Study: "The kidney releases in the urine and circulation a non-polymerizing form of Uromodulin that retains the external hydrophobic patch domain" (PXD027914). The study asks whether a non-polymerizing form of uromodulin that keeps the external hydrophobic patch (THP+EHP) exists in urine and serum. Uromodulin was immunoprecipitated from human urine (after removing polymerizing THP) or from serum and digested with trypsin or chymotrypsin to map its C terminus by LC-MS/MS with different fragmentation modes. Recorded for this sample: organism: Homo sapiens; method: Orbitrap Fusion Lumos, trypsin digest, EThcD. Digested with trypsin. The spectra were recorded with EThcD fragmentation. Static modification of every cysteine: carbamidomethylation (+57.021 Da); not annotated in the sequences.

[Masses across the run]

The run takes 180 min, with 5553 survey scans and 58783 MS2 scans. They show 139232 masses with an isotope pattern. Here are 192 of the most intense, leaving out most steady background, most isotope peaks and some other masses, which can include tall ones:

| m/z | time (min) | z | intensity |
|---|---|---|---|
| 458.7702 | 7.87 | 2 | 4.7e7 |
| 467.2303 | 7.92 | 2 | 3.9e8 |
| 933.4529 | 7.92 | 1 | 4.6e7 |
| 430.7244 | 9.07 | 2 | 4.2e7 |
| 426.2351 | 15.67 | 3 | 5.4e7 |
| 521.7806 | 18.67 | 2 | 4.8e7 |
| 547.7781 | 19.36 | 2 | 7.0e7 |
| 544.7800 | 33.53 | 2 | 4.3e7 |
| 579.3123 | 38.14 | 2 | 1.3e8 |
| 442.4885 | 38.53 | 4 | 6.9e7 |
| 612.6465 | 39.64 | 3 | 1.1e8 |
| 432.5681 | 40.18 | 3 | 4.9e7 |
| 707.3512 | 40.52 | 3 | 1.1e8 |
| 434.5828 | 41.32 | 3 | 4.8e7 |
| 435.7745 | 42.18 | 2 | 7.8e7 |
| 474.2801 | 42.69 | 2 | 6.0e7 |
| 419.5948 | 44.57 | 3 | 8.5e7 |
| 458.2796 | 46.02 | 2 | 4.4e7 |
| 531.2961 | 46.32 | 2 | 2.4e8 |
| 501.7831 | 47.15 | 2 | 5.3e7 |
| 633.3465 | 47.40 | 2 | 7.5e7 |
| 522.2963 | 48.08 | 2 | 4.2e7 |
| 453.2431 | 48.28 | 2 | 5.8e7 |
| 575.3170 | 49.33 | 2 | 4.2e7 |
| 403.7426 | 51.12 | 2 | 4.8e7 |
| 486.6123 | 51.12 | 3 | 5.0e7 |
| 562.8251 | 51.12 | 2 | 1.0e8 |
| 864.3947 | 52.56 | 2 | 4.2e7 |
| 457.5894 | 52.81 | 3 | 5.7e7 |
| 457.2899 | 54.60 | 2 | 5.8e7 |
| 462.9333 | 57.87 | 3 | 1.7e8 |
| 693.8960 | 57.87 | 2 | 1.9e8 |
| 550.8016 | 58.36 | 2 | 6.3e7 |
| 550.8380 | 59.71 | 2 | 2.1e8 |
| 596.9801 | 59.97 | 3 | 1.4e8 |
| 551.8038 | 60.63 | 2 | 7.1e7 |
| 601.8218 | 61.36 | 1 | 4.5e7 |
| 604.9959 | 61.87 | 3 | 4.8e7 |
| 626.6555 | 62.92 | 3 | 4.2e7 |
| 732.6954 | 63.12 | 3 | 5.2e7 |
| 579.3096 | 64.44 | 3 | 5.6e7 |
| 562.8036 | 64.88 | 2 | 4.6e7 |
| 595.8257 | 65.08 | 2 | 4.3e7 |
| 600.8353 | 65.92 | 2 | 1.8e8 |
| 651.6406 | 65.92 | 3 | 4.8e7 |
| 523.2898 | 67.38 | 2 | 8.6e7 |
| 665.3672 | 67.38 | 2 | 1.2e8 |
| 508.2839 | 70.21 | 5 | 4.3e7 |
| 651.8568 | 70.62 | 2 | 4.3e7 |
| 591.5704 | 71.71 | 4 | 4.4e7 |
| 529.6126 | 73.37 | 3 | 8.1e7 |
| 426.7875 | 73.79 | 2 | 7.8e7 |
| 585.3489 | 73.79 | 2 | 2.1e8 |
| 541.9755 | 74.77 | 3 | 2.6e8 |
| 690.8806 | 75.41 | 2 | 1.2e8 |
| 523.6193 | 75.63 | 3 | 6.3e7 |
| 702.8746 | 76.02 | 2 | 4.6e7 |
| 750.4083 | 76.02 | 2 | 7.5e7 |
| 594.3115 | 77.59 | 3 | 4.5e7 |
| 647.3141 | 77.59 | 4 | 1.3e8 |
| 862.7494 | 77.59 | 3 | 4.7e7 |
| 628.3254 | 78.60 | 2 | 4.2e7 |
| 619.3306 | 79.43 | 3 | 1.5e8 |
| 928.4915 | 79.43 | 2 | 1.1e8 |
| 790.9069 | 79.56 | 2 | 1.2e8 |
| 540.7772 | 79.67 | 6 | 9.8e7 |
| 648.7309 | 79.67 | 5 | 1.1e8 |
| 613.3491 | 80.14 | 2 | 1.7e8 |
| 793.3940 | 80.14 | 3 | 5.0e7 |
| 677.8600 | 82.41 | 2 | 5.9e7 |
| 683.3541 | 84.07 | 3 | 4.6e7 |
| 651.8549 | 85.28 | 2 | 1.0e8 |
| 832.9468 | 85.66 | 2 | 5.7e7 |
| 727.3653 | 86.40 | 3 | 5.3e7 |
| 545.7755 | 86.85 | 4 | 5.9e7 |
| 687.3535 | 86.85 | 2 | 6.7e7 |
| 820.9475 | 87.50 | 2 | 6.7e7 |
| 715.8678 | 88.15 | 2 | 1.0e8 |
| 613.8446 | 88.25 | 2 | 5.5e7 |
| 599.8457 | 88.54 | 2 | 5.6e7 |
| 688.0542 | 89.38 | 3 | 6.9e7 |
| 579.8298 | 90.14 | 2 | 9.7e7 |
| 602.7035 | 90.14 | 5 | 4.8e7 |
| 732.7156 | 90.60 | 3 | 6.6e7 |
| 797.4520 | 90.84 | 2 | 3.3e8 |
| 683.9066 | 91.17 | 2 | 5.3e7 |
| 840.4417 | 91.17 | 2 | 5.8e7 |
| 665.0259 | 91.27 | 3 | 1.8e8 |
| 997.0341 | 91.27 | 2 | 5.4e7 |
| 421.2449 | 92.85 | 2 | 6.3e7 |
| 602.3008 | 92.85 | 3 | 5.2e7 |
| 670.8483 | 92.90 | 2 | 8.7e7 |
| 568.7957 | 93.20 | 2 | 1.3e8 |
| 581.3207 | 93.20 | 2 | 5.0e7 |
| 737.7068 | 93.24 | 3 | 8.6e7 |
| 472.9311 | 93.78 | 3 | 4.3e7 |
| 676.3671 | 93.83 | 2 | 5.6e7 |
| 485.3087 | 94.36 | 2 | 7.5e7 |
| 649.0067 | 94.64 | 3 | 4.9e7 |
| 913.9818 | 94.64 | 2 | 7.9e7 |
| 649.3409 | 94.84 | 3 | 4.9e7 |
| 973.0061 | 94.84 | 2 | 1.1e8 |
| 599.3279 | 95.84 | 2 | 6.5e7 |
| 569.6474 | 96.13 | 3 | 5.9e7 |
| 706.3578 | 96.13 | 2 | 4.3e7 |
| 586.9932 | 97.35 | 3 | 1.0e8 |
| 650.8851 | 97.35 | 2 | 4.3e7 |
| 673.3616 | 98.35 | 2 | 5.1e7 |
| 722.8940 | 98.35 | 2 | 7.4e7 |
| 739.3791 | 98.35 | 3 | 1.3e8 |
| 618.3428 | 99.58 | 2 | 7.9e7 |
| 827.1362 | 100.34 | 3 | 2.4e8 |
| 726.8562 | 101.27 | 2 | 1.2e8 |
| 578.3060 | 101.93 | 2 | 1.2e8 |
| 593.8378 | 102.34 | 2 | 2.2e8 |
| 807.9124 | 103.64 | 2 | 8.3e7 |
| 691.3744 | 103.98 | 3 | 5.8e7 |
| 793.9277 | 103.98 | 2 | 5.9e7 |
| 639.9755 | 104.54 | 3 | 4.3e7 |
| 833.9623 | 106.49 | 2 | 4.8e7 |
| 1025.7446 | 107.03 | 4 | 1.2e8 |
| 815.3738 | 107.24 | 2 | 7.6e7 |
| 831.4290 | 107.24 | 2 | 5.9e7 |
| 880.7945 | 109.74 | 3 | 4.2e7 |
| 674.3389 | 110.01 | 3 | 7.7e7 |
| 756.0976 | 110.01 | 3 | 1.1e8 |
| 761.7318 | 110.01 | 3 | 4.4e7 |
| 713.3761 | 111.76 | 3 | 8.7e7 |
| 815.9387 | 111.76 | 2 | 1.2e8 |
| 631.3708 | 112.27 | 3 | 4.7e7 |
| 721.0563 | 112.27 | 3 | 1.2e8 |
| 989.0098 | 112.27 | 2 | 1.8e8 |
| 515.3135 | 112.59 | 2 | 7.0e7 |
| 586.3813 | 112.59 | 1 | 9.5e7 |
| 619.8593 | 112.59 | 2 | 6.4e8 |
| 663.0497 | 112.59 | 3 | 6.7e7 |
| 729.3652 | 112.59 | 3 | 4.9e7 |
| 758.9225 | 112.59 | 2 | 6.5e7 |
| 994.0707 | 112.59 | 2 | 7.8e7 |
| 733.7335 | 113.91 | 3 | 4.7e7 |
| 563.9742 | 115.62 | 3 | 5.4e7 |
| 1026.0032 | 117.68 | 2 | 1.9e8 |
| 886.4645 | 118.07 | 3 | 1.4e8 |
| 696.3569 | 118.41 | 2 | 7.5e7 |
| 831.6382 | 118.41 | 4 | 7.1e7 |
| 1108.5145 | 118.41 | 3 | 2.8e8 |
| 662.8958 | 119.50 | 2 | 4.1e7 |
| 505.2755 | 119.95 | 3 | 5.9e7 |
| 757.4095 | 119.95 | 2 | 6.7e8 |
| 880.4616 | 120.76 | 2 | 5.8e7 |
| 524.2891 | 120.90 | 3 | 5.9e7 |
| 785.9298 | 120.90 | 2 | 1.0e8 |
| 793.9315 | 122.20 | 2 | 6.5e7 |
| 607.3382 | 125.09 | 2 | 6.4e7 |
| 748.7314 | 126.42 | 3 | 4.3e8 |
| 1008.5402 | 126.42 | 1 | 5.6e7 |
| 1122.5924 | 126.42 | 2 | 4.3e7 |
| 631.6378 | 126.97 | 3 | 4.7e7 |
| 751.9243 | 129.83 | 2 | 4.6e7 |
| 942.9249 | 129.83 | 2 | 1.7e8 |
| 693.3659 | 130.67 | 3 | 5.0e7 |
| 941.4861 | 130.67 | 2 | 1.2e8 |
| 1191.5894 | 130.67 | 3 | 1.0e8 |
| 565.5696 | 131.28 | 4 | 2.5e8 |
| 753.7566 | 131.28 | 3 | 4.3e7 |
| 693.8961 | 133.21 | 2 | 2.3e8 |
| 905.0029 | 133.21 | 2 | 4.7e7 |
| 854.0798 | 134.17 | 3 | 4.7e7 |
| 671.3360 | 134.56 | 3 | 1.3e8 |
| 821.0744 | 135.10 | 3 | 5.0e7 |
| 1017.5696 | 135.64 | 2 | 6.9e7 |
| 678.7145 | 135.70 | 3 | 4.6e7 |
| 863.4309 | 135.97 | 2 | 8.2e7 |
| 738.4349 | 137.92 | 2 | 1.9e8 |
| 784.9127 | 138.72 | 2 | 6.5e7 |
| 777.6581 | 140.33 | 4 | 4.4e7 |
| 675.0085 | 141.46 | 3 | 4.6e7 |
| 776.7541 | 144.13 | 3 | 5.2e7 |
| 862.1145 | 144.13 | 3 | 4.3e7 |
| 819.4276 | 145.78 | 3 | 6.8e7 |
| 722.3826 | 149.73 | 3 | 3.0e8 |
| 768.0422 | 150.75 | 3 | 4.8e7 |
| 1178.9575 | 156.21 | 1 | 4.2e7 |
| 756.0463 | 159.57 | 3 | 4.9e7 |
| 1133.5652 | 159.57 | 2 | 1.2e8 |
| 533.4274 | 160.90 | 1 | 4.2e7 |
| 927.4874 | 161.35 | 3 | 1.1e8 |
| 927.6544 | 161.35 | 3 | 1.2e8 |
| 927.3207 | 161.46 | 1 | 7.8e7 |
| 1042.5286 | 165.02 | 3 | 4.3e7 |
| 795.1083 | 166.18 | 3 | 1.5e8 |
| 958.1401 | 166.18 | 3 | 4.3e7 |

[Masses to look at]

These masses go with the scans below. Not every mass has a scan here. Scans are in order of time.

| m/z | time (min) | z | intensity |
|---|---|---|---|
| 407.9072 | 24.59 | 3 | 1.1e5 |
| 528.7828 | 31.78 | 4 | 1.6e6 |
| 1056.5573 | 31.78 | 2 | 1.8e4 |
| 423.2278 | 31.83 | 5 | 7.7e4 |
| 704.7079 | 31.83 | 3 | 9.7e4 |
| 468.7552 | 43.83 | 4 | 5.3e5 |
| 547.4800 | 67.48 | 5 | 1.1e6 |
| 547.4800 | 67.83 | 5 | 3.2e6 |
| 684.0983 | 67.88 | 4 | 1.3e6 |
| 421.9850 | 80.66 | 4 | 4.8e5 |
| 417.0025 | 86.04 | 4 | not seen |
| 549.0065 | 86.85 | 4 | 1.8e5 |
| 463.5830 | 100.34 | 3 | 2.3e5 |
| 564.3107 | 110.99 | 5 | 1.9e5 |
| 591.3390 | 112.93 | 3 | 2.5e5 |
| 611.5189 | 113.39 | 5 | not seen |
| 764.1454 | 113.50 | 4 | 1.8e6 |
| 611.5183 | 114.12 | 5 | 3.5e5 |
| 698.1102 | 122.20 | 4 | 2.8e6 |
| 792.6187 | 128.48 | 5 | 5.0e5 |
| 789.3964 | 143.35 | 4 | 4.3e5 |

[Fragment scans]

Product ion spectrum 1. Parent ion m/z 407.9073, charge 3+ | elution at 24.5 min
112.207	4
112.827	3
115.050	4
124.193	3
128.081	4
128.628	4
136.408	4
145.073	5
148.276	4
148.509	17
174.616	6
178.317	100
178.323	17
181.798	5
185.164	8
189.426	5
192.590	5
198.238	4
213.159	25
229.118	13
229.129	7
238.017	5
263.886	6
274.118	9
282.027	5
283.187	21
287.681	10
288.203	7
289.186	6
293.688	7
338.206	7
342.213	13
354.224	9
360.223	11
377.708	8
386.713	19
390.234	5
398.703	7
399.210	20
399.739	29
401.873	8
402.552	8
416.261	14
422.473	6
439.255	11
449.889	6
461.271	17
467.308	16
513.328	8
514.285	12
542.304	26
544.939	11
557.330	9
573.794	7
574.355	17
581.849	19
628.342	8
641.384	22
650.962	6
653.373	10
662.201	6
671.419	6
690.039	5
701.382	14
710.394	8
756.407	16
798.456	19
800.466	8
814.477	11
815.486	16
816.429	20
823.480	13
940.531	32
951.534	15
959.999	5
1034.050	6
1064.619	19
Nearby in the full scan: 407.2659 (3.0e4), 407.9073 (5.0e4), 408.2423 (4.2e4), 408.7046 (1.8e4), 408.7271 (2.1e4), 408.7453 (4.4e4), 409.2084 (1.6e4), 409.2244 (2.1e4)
Sequences that fit:
1. KHALDAGIQLR: 99%
Peak identities: 940.531 -> z9; 641.384 -> z6; 283.187 -> c2; 1064.619 -> c10; 467.308 -> c4; 756.407 -> z7; 951.534 -> c9; 416.261 -> y3; 823.480 -> c8; 653.373 -> c6; 354.224 -> c3; 710.394 -> c7; 513.328 -> z4; 288.203 -> y2; 293.688 -> y5++

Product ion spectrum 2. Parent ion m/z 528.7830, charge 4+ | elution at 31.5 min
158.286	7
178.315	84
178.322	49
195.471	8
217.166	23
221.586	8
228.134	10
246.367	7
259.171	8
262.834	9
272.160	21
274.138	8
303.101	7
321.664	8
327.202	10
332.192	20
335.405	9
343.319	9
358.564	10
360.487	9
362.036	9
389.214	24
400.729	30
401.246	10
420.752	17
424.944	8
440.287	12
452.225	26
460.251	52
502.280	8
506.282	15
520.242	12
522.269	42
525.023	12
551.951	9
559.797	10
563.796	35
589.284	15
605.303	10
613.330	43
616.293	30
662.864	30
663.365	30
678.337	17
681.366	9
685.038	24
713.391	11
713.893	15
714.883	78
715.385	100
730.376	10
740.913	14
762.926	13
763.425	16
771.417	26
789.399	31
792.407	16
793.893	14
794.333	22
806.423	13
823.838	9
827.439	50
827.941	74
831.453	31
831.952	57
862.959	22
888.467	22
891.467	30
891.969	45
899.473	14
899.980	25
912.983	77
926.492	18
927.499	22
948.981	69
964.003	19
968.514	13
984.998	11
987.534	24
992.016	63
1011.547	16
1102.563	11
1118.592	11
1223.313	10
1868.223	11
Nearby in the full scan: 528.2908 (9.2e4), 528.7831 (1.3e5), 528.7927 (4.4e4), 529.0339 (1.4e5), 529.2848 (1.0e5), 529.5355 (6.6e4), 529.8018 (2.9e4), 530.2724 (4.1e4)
Sequences that fit:
1. KADGAQPKPTDVVTVHYTGK: 99%
Peak identities: 715.385 -> z13++ M+1; 714.883 -> z13++; 912.983 -> c17++; 827.941 -> z15++ M+1; 948.981 -> z18++; 992.016 -> c19++; 831.952 -> c16++ M+1; 460.251 -> c5; 827.439 -> z15++; 891.969 -> z17++ M+1; 613.330 -> c12++; 563.796 -> c11++; 789.399 -> z7; 831.453 -> c16++; 663.365 -> c13++ M+1; 662.864 -> c13++; 891.467 -> z17++; 452.225 -> z4; 771.417 -> y14++; 899.980 -> y17++ M+1; 389.214 -> c4; 987.534 -> z9; 217.166 -> c2; 862.959 -> z16++; 888.467 -> z8; 332.192 -> c3; 1011.547 -> c10; 763.425 -> c15++ M+1; 506.282 -> c10++; 589.284 -> z5; 713.893 -> y13-H2O++; 899.473 -> y17++; 762.926 -> c15++; 713.391 -> c14++; 1102.563 -> z10; 1118.592 -> y10; 605.303 -> y5; 559.797 -> y10++; 502.280 -> y9++
Looks chimeric with: AGVVLEDGPAK [z=2] - 228.134 -> b3; 327.202 -> b4; 440.287 -> b5; 616.293 -> y6

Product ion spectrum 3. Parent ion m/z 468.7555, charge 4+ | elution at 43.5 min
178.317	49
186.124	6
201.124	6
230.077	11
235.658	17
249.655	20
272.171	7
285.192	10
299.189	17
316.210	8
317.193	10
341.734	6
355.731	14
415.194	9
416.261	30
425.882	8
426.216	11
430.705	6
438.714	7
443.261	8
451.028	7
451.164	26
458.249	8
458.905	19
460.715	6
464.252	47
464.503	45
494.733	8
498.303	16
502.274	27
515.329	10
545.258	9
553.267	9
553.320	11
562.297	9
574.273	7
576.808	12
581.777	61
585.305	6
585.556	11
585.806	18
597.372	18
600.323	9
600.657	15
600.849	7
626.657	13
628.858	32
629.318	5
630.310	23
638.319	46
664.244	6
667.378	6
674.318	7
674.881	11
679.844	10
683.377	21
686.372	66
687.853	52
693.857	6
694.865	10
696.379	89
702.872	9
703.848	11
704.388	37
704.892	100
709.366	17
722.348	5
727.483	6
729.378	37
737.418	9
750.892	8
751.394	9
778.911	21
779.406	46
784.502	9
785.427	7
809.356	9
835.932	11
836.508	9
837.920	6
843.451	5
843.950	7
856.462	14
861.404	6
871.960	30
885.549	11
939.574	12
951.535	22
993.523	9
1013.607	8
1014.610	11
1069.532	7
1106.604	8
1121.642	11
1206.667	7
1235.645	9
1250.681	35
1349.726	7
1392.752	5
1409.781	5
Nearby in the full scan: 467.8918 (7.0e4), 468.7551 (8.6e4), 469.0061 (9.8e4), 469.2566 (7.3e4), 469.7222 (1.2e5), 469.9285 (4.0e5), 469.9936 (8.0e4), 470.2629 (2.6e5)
Sequences that fit:
1. GKNVVVLGTQWGDEGKGK: 99%
Peak identities: 686.372 -> c13++; 581.777 -> y11++; 687.853 -> y13++; 464.252 -> prec-H2O++++; 638.319 -> y12++; 779.406 -> c15++; 464.503 -> prec-H2O++++ M+1; 729.378 -> z14++; 628.858 -> c12++; 416.261 -> c4; 871.960 -> c17++; 502.274 -> z5; 630.310 -> z12++; 778.911 -> z15++; 249.655 -> b5++; 458.905 -> y13+++; 597.372 -> b6; 299.189 -> b6++; 498.303 -> b5; 600.657 -> z17+++ M+1; 355.731 -> b7++; 885.549 -> c9; 835.932 -> z16++; 426.216 -> y12+++ M+1; 679.844 -> z13++; 515.329 -> c5; 317.193 -> c3; 751.394 -> c14++ M+1; 784.502 -> c8; 545.258 -> z10++; 600.323 -> z17+++; 553.267 -> y10++; 1013.607 -> c10; 316.210 -> z3; 494.733 -> z9++; 425.882 -> y12+++; 750.892 -> c14++; 843.950 -> y16++; 674.318 -> z7; 272.171 -> a3; 438.714 -> y8++; 727.483 -> c7; 430.705 -> z8++; 186.124 -> b2; 861.404 -> z8+H; 629.318 -> y12-H2O++; 843.451 -> c16++

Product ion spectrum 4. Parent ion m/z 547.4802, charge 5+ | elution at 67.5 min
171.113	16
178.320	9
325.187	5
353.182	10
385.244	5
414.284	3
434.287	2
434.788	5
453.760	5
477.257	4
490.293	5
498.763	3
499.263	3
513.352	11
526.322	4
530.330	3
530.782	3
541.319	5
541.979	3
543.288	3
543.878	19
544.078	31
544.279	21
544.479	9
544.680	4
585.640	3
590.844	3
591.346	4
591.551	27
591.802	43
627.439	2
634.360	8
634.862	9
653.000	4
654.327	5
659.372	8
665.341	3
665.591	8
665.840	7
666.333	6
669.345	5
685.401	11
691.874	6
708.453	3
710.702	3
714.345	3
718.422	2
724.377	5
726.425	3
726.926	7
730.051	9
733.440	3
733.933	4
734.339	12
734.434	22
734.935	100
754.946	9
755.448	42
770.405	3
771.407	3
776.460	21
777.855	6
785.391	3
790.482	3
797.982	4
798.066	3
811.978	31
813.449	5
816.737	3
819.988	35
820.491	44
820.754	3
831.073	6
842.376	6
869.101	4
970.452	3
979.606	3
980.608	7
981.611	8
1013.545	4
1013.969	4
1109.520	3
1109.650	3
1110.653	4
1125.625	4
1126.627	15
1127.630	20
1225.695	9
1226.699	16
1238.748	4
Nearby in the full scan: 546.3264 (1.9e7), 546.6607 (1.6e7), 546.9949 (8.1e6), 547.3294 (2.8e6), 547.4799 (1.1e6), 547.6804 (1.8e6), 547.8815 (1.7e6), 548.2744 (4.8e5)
Sequences that fit:
1. EAGLPHTAADEGVSDSEKQSLLTHLK: 90%
Peak identities: 544.078 -> prec-NH3^5; 544.279 -> prec-NH3^5 M+1; 543.878 -> prec-H2O^5; 734.339 -> c15++; 353.182 -> b4-H2O; 544.479 -> prec-NH3^5 M+2; 634.862 -> z11++ M+1; 634.360 -> z11++; 777.855 -> c16++; 842.376 -> c17++; 691.874 -> z12++; 831.073 -> c24+++; 653.000 -> y18+++; 544.680 -> prec-NH3^5 M+3; 526.322 -> z9++; 1013.969 -> c20++; 591.346 -> z10++ M+1; 820.754 -> z23+++; 708.453 -> z6; 1109.520 -> c11; 785.391 -> c23+++; 590.844 -> z10++; 970.452 -> c19++; 585.640 -> z16+++

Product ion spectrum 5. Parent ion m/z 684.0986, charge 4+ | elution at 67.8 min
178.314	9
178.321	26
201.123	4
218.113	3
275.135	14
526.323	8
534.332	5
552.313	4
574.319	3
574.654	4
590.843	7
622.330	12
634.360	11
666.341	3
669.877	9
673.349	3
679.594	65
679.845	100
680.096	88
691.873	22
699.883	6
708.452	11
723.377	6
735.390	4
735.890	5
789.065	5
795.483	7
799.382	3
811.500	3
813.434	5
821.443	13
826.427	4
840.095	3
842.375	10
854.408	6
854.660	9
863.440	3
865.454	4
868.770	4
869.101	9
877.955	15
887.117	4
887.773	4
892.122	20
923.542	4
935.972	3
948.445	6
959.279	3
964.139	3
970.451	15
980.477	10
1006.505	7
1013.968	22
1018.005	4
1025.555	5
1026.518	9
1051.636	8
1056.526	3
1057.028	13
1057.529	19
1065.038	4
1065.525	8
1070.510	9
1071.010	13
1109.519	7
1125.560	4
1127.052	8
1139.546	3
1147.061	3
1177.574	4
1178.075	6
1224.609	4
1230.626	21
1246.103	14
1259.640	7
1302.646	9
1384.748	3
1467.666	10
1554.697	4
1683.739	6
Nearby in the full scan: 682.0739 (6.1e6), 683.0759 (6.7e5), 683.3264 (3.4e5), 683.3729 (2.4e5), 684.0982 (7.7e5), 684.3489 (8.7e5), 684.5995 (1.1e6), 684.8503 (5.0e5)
The same neutral mass as scan 4, in a different charge state and at about the same time. Recurring here: scan 4's c17++, c19++, c20++, z6, z9++, z10++, z11++ and z12++.
Sequences that fit:
1. EAGLPHTAADEGVSDSEKQSLLTHLK: 99%
Peak identities: 679.845 -> prec-NH3++++; 680.096 -> prec-NH3++++ M+1; 679.594 -> prec-H2O++++; 1013.968 -> c20++; 691.873 -> z12++; 1230.626 -> z23++; 1057.529 -> z20++ M+1; 970.451 -> c19++; 877.955 -> z16++; 275.135 -> c3; 1246.103 -> c24++; 821.443 -> y15++; 1071.010 -> c21++ M+1; 1057.028 -> z20++; 622.330 -> c6; 634.360 -> z11++; 708.452 -> z6; 1467.666 -> c15; 842.375 -> c17++; 980.477 -> c10; 1070.510 -> c21++; 1127.052 -> c22++; 526.323 -> z9++; 1051.636 -> z9; 590.843 -> z10++; 1109.519 -> c11; 1006.505 -> z19++; 795.483 -> z7; 1178.075 -> c23++ M+1; 699.883 -> y12++; 723.377 -> c7; 1683.739 -> c17; 735.890 -> z13++ M+1; 534.332 -> y9++; 813.434 -> z15++; 1554.697 -> c16; 1125.560 -> z21++; 1065.038 -> y20++; 201.123 -> int SL; 923.542 -> z8; 865.454 -> c9; 1177.574 -> c23++; 735.390 -> z13++; 863.440 -> z25+++; 811.500 -> y7; 218.113 -> c2; 1056.526 -> y20-NH3++

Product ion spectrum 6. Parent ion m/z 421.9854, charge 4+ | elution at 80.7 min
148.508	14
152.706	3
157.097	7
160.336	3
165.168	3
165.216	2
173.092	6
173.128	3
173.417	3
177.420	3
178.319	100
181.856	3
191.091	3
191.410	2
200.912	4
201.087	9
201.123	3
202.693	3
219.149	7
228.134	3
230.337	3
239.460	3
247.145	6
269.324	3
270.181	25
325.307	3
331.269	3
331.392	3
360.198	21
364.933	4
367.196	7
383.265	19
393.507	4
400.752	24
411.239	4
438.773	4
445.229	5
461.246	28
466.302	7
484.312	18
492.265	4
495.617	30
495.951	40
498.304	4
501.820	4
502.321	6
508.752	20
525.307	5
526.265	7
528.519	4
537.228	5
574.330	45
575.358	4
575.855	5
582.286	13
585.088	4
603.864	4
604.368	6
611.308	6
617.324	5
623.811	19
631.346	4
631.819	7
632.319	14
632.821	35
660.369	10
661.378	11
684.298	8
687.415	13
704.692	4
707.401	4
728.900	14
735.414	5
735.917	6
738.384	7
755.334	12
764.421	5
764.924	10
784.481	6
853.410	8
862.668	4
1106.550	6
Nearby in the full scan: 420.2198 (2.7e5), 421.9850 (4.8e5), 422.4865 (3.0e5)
Sequences that fit:
1. AEFDGFAKPLLLHAR: 99%
Peak identities: 495.951 -> y13+++ M+1; 495.617 -> y13+++; 728.900 -> c13++; 755.334 -> c7; 661.378 -> z12++; 660.369 -> c12++; 201.087 -> b2; 684.298 -> c6; 466.302 -> z8++; 367.196 -> z3; 173.092 -> a2; 604.368 -> z11++ M+1; 575.855 -> z10++ M+1; 764.421 -> c14++; 537.228 -> c5; 501.820 -> z9++; 575.358 -> z10++; 603.864 -> z11++

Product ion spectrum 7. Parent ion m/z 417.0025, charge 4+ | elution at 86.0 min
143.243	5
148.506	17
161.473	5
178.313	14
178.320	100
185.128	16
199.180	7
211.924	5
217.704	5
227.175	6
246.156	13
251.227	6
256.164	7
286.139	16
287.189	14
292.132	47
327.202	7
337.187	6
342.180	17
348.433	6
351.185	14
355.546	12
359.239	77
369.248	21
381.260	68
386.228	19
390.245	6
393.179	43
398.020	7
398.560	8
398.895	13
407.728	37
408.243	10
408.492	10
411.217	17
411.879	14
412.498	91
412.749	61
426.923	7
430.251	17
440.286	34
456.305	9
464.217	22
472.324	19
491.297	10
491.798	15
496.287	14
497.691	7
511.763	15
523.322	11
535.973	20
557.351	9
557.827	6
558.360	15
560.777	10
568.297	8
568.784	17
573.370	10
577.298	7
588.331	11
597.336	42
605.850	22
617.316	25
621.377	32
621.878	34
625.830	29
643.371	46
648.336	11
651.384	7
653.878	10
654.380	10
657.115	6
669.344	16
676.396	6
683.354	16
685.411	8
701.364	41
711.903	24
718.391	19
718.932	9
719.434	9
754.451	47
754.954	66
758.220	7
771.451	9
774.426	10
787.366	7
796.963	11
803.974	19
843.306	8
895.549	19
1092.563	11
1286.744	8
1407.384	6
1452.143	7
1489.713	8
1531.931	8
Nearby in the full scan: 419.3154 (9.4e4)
Sequences that fit:
1. LLHDFKLPQTLIAR: 99%
Peak identities: 412.498 -> prec-H2O++++; 359.239 -> y3; 381.260 -> c3; 754.954 -> c13++ M+1; 412.749 -> prec-NH3++++; 754.451 -> c13++; 643.371 -> z11++; 597.336 -> b10++; 711.903 -> z12++; 605.850 -> c10++; 386.228 -> c6++; 895.549 -> z8; 472.324 -> y4; 558.360 -> z5+H; 287.189 -> y5++; 496.287 -> c4; 246.156 -> y2; 588.331 -> b10-H2O++; 654.380 -> b11++ M+1; 573.370 -> y5; 653.878 -> b11++; 491.297 -> c8++; 719.434 -> c12++ M+1; 456.305 -> z4; 771.451 -> c6; 557.351 -> z5; 718.932 -> c12++; 685.411 -> z6; 1286.744 -> z11+H; 398.560 -> b10+++; 651.384 -> y11++; 199.180 -> a2; 227.175 -> b2

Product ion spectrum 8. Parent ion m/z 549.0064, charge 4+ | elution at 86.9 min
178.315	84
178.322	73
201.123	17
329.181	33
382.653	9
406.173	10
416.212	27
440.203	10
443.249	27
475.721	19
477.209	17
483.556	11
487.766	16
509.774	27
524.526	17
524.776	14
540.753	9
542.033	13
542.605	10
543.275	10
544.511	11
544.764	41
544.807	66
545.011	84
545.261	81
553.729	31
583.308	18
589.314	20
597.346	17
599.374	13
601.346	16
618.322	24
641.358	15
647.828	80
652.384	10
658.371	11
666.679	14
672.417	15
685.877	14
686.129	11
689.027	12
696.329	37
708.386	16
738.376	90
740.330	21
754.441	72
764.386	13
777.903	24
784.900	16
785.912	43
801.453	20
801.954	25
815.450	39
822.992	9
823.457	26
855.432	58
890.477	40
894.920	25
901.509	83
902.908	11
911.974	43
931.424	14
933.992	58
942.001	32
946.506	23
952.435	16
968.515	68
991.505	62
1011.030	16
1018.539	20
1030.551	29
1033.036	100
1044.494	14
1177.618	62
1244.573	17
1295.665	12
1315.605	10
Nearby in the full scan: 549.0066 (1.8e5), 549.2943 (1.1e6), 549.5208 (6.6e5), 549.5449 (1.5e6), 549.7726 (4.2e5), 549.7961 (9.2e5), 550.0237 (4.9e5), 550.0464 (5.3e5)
Sequences that fit:
1. CIDSVGIGFMFAQSHHGAMK: 90%
Peak identities: 894.920 -> z17++; 475.721 -> z9++; 1244.573 -> y11; 952.435 -> z18++; 931.424 -> c17++; 902.908 -> c16++; 483.556 -> y13+++; 1315.605 -> c12; 543.275 -> y5; 406.173 -> c3; 440.203 -> z8++

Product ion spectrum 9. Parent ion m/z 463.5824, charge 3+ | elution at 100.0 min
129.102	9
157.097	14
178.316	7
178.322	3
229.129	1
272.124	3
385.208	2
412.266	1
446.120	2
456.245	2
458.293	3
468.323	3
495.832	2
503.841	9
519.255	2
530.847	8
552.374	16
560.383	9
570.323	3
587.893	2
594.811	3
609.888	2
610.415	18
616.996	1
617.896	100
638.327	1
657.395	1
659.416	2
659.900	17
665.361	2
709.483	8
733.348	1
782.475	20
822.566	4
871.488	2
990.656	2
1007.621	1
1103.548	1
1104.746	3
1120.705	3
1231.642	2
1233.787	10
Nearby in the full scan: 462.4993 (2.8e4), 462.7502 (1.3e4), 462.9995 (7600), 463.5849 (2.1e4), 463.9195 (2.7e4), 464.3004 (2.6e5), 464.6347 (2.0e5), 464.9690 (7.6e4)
Sequences that fit:
1. LSWDDVAWIKR: 90%
Peak identities: 594.811 -> y9++; 1231.642 -> c10; 519.255 -> c4; 871.488 -> z7; 657.395 -> z5; 1103.548 -> c9; 733.348 -> c6; 638.327 -> y10++

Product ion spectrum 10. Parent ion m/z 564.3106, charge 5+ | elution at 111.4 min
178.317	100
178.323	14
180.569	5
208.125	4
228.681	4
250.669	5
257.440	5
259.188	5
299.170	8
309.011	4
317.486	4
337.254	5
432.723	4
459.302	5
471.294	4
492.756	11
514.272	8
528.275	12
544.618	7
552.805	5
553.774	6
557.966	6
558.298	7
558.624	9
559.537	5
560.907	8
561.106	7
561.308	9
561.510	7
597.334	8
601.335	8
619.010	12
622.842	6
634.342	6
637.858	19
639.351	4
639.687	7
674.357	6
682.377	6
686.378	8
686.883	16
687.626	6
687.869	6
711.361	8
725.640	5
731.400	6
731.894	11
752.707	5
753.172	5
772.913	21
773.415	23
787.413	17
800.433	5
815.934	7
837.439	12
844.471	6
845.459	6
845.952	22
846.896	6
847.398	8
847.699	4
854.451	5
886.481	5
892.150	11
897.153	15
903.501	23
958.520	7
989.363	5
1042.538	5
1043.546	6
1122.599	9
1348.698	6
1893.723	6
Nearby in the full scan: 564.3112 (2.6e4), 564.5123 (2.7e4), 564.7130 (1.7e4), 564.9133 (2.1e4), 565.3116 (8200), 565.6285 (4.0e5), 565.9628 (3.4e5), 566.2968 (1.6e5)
Sequences that fit:
1. QRPDLYLMPLKDGEPLAELYTVKK: 99%
Peak identities: 903.501 -> c7; 773.415 -> c13++ M+1; 772.913 -> c13++; 637.858 -> z11++; 787.413 -> c20+++; 686.883 -> c11++; 897.153 -> y23+++; 837.439 -> c14++; 731.894 -> y13++; 558.624 -> c14+++; 561.308 -> prec-NH3^5 M+2; 560.907 -> prec-NH3^5; 514.272 -> c4; 561.510 -> prec-NH3^5 M+3; 958.520 -> z17++; 561.106 -> prec-NH3^5 M+1; 639.687 -> z17+++ M+1; 844.471 -> z15++; 731.400 -> z19+++; 682.377 -> y18+++; 622.842 -> c10++; 259.188 -> z2; 459.302 -> z4; 886.481 -> b7; 1042.538 -> c18++; 639.351 -> z17+++; 208.125 -> z5+++

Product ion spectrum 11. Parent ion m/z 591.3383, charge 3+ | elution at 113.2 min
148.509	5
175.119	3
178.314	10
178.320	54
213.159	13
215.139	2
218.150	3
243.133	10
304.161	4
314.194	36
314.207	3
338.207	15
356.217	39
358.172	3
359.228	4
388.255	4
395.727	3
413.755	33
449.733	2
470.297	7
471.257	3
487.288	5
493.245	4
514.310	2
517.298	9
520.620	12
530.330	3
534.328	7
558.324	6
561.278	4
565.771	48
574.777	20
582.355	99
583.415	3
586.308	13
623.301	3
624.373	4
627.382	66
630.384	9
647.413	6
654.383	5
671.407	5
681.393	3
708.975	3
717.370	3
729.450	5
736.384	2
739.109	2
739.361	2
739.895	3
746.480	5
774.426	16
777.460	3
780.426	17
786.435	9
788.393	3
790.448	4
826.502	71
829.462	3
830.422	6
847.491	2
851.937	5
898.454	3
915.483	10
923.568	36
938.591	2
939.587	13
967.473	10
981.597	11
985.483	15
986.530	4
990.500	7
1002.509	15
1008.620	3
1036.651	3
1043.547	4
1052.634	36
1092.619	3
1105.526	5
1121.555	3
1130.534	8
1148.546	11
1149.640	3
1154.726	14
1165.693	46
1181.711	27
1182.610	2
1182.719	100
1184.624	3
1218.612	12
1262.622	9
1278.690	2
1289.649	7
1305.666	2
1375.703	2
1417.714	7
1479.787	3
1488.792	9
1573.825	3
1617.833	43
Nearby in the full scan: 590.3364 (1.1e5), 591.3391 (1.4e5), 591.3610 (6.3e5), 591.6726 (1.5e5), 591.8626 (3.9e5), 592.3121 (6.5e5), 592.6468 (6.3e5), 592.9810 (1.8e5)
Sequences that fit:
1. VIPPAEGAYQYPLLIK: 90%
Peak identities: 780.426 -> y14++; 213.159 -> b2; 520.620 -> y14+++; 915.483 -> c9; 729.450 -> y6-NH3; 746.480 -> y6; 624.373 -> c6; 1043.547 -> c10; 583.415 -> y5; 1149.640 -> z10; 898.454 -> b9; 1092.619 -> z9; 681.393 -> c7; 1278.690 -> z11
Looks chimeric with: ELLPVLEAVAK [z=2] - 218.150 -> y2; 243.133 -> b2; 356.217 -> b3; 388.255 -> y4; 517.298 -> y5; 630.384 -> y6; 826.502 -> y8; 939.587 -> y9

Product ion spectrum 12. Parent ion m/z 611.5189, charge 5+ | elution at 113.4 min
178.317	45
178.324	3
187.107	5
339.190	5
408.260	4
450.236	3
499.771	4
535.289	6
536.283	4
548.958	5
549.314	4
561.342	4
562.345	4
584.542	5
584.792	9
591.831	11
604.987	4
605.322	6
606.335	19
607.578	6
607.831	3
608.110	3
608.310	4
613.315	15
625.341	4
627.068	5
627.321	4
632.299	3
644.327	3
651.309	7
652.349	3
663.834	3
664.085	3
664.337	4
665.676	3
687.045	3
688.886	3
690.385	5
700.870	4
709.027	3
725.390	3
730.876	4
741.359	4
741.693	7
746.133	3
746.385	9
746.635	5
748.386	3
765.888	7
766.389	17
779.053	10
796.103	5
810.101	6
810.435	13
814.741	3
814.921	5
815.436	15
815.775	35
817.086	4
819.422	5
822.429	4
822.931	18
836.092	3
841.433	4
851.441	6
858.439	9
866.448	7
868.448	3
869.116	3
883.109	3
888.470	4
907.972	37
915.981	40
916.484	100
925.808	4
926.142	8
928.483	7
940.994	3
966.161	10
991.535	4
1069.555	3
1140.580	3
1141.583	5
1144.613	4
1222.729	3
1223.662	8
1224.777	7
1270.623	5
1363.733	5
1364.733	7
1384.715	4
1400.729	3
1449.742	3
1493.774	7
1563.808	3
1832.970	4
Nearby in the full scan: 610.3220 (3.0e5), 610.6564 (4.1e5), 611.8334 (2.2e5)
Sequences that fit:
1. VYKDAPHGFAVTHAQQLNEDLLGFLNR: 90%
Peak identities: 606.335 -> y5; 779.053 -> b21+++; 966.161 -> c26+++; 584.792 -> b11-NH3++; 926.142 -> z25+++ M+1; 741.693 -> b20+++ M+1; 741.359 -> b20+++; 549.314 -> y4; 925.808 -> z25+++; 822.429 -> c22+++; 608.310 -> prec-NH3^5 M+1; 408.260 -> c3; 841.433 -> c23+++; 940.994 -> c17++; 748.386 -> y20+++; 608.110 -> prec-NH3^5; 665.676 -> c18+++; 883.109 -> z24+++; 652.349 -> y11++

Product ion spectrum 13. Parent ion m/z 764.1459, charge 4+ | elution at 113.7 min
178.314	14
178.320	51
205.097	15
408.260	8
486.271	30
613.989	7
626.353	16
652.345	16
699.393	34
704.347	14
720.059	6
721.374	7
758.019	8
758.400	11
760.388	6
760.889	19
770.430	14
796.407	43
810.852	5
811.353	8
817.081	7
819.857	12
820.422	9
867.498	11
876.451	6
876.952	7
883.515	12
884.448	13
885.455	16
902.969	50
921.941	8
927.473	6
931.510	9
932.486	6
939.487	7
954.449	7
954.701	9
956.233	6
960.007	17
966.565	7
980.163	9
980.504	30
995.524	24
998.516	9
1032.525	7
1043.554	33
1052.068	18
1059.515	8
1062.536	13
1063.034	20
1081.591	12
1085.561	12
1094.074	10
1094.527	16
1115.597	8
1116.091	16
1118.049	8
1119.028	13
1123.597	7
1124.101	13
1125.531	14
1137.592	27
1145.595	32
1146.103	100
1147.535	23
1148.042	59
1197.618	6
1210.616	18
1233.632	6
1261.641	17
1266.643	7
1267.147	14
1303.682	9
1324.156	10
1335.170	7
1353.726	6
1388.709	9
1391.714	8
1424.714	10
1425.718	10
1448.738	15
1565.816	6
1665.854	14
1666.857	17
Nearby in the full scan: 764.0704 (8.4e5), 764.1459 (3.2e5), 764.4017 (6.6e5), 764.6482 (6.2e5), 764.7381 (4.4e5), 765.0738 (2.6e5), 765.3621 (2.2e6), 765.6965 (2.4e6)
Sequences that fit:
1. VYKDAPHGFAVTHAQQLNEDLLGFLNR: 98%
Peak identities: 980.504 -> z26+++ M+1; 1063.034 -> c19++ M+1; 1261.641 -> c23++; 885.455 -> c8; 1448.738 -> c26++; 1267.147 -> z23++ M+1; 1062.536 -> c19++; 884.448 -> c8-H; 1085.561 -> z19++; 1324.156 -> z24++; 820.422 -> c15++; 980.163 -> z26+++; 931.510 -> z8; 408.260 -> c3; 1391.714 -> c25++; 876.952 -> z15++ M+1; 1335.170 -> c24++; 1266.643 -> z23++; 1032.525 -> c9; 932.486 -> b17++; 876.451 -> z15++

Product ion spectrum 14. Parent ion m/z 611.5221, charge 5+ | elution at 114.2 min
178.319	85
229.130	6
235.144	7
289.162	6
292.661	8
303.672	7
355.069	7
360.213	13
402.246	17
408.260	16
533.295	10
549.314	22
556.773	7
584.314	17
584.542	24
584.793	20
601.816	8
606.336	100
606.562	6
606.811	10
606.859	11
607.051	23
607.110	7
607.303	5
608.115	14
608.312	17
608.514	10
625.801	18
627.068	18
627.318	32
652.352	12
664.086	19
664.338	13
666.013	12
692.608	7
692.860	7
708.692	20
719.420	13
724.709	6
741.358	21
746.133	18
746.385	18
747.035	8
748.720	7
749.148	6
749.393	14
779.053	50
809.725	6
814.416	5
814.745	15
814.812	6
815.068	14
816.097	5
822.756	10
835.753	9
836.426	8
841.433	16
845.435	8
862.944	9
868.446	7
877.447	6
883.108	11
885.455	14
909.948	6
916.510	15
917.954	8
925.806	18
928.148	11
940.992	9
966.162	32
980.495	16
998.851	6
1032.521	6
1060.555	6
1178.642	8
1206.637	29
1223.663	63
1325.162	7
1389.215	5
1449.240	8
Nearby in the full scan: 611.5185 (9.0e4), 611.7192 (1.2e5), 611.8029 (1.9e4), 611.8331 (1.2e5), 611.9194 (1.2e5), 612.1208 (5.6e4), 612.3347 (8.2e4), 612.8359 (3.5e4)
Same precursor as scan 12. Shared peaks include that scan's c17++, c23+++, c26+++, y4, y5, y11++, z24+++ and z25+++.
Sequences that fit:
1. VYKDAPHGFAVTHAQQLNEDLLGFLNR: 90%
Peak identities: 606.336 -> y5; 779.053 -> b21+++; 966.162 -> c26+++; 549.314 -> y4; 741.358 -> b20+++; 708.692 -> c19+++; 584.793 -> b11-NH3++; 925.806 -> z25+++; 608.312 -> prec-NH3^5 M+1; 402.246 -> y3; 408.260 -> c3; 980.495 -> b18-H2O++; 841.433 -> c23+++; 608.115 -> prec-NH3^5; 885.455 -> c8; 719.420 -> y6; 360.213 -> y6++; 652.352 -> y11++; 883.108 -> z24+++; 928.148 -> c25+++; 533.295 -> z4; 608.514 -> prec-NH3^5 M+2; 835.753 -> b23+++; 940.992 -> c17++; 601.816 -> c11++; 747.035 -> c20+++; 303.672 -> y5++; 235.144 -> a2; 1060.555 -> z9; 1032.521 -> c9; 289.162 -> y2

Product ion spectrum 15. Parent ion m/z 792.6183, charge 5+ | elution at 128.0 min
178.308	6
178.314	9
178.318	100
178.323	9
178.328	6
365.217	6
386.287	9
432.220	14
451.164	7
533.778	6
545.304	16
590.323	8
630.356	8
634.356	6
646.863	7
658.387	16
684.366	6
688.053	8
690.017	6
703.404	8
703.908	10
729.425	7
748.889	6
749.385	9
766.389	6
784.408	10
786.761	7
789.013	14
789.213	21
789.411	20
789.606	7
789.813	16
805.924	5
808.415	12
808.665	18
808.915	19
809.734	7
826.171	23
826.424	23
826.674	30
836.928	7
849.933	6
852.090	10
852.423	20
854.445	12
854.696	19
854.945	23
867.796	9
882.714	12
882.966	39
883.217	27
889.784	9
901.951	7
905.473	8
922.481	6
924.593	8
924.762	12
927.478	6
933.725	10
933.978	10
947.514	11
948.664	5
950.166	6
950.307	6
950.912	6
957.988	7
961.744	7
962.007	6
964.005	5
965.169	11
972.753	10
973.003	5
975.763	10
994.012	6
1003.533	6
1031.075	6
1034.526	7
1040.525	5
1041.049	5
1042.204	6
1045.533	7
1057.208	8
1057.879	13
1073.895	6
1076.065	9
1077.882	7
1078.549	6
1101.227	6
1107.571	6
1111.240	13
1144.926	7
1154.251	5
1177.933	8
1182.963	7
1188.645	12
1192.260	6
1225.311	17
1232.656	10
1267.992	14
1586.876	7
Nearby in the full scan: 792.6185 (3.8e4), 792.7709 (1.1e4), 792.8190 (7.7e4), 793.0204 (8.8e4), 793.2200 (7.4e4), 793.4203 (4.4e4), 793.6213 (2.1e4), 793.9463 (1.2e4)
Sequences that fit:
1. VIRDEQPDILLLQEVDEGAKPSHYQDQLALLQER: 99%
Peak identities: 789.213 -> prec-NH3^5; 852.423 -> y22+++ M+1; 789.411 -> prec-NH3^5 M+1; 545.304 -> y4; 658.387 -> y5; 789.813 -> prec-NH3^5 M+3; 789.013 -> prec-H2O^5; 432.220 -> y3; 1267.992 -> c33+++; 1188.645 -> c21++; 947.514 -> c16++; 965.169 -> y25+++; 852.090 -> y22+++; 703.908 -> b12++ M+1; 749.385 -> z12++; 889.784 -> y23+++; 386.287 -> c3; 1076.065 -> c19++; 630.356 -> c5; 590.323 -> b10++; 905.473 -> z15++; 703.404 -> b12++; 729.425 -> y6; 789.606 -> prec-NH3^5 M+2; 646.863 -> b11++; 1045.533 -> c27+++; 927.478 -> y24+++; 766.389 -> y20+++; 533.778 -> b9++; 1003.533 -> b17++; 1192.260 -> z31+++; 365.217 -> y6++; 1101.227 -> b29+++

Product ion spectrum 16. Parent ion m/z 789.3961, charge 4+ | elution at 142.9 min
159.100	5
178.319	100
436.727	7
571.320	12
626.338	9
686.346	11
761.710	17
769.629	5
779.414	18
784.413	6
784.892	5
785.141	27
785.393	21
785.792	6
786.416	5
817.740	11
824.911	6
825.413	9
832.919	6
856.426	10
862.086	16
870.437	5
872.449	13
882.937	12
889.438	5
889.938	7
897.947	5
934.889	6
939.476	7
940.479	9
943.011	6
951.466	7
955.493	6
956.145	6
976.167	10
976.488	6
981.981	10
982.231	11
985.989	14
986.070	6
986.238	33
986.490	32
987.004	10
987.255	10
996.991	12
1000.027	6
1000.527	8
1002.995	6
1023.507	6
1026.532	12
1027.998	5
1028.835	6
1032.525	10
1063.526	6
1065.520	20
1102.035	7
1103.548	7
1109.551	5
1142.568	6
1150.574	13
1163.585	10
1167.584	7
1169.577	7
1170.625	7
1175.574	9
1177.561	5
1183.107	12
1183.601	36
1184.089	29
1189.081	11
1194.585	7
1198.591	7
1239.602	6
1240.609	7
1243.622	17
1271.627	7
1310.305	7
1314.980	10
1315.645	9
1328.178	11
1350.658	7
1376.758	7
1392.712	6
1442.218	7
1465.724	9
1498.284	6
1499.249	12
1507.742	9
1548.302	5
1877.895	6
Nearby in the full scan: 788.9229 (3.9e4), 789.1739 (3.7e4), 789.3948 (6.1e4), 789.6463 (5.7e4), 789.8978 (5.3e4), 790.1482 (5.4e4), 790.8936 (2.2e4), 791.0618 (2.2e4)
Sequences that fit:
1. AHQPINTDGSINLEAWLDHAVSVDPALDR: 99%
Peak identities: 785.141 -> prec-NH3++++; 785.393 -> prec-NH3++++ M+1; 1065.520 -> c19++; 779.414 -> c7; 761.710 -> b21+++; 1243.622 -> c23++; 862.086 -> b24+++; 872.449 -> y8; 1150.574 -> c21++; 996.991 -> c18++; 882.937 -> c16++; 1499.249 -> c28++; 571.320 -> y5; 1026.532 -> z10; 686.346 -> y6; 1189.081 -> z22++; 1163.585 -> z11; 856.426 -> z8; 1507.742 -> c14; 1465.724 -> z27++; 825.413 -> z15++ M+1; 951.466 -> c9; 889.938 -> z16++ M+1; 939.476 -> c17++; 436.727 -> y8++; 1239.602 -> z23++; 955.493 -> z9; 1392.712 -> z13+H; 1002.995 -> z18++; 824.911 -> z15++; 832.919 -> y15++; 784.892 -> prec-H2O++++; 159.100 -> z1; 889.438 -> z16++

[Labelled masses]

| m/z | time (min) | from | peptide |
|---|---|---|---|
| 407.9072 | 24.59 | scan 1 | KHALDAGIQLR |
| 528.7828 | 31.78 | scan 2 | KADGAQPKPTDVVTVHYTGK |
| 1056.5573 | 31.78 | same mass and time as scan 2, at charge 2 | KADGAQPKPTDVVTVHYTGK |
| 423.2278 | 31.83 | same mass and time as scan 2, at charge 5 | KADGAQPKPTDVVTVHYTGK |
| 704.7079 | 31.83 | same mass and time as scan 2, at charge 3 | KADGAQPKPTDVVTVHYTGK |
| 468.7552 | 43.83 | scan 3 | GKNVVVLGTQWGDEGKGK |
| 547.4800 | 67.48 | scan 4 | EAGLPHTAADEGVSDSEKQSLLTHLK |
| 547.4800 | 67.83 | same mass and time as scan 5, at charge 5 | EAGLPHTAADEGVSDSEKQSLLTHLK |
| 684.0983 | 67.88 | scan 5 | EAGLPHTAADEGVSDSEKQSLLTHLK |
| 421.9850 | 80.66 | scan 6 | AEFDGFAKPLLLHAR |
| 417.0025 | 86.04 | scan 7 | LLHDFKLPQTLIAR |
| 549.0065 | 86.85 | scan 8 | CIDSVGIGFMFAQSHHGAMK |
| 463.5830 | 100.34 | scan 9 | LSWDDVAWIKR |
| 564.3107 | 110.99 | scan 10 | QRPDLYLMPLKDGEPLAELYTVKK |
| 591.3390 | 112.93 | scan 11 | VIPPAEGAYQYPLLIK |
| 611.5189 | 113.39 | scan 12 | VYKDAPHGFAVTHAQQLNEDLLGFLNR |
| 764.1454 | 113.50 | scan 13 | VYKDAPHGFAVTHAQQLNEDLLGFLNR |
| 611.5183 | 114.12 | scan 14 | VYKDAPHGFAVTHAQQLNEDLLGFLNR |
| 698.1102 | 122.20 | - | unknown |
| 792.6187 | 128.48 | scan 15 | VIRDEQPDILLLQEVDEGAKPSHYQDQLALLQER |
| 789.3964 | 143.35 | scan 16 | AHQPINTDGSINLEAWLDHAVSVDPALDR |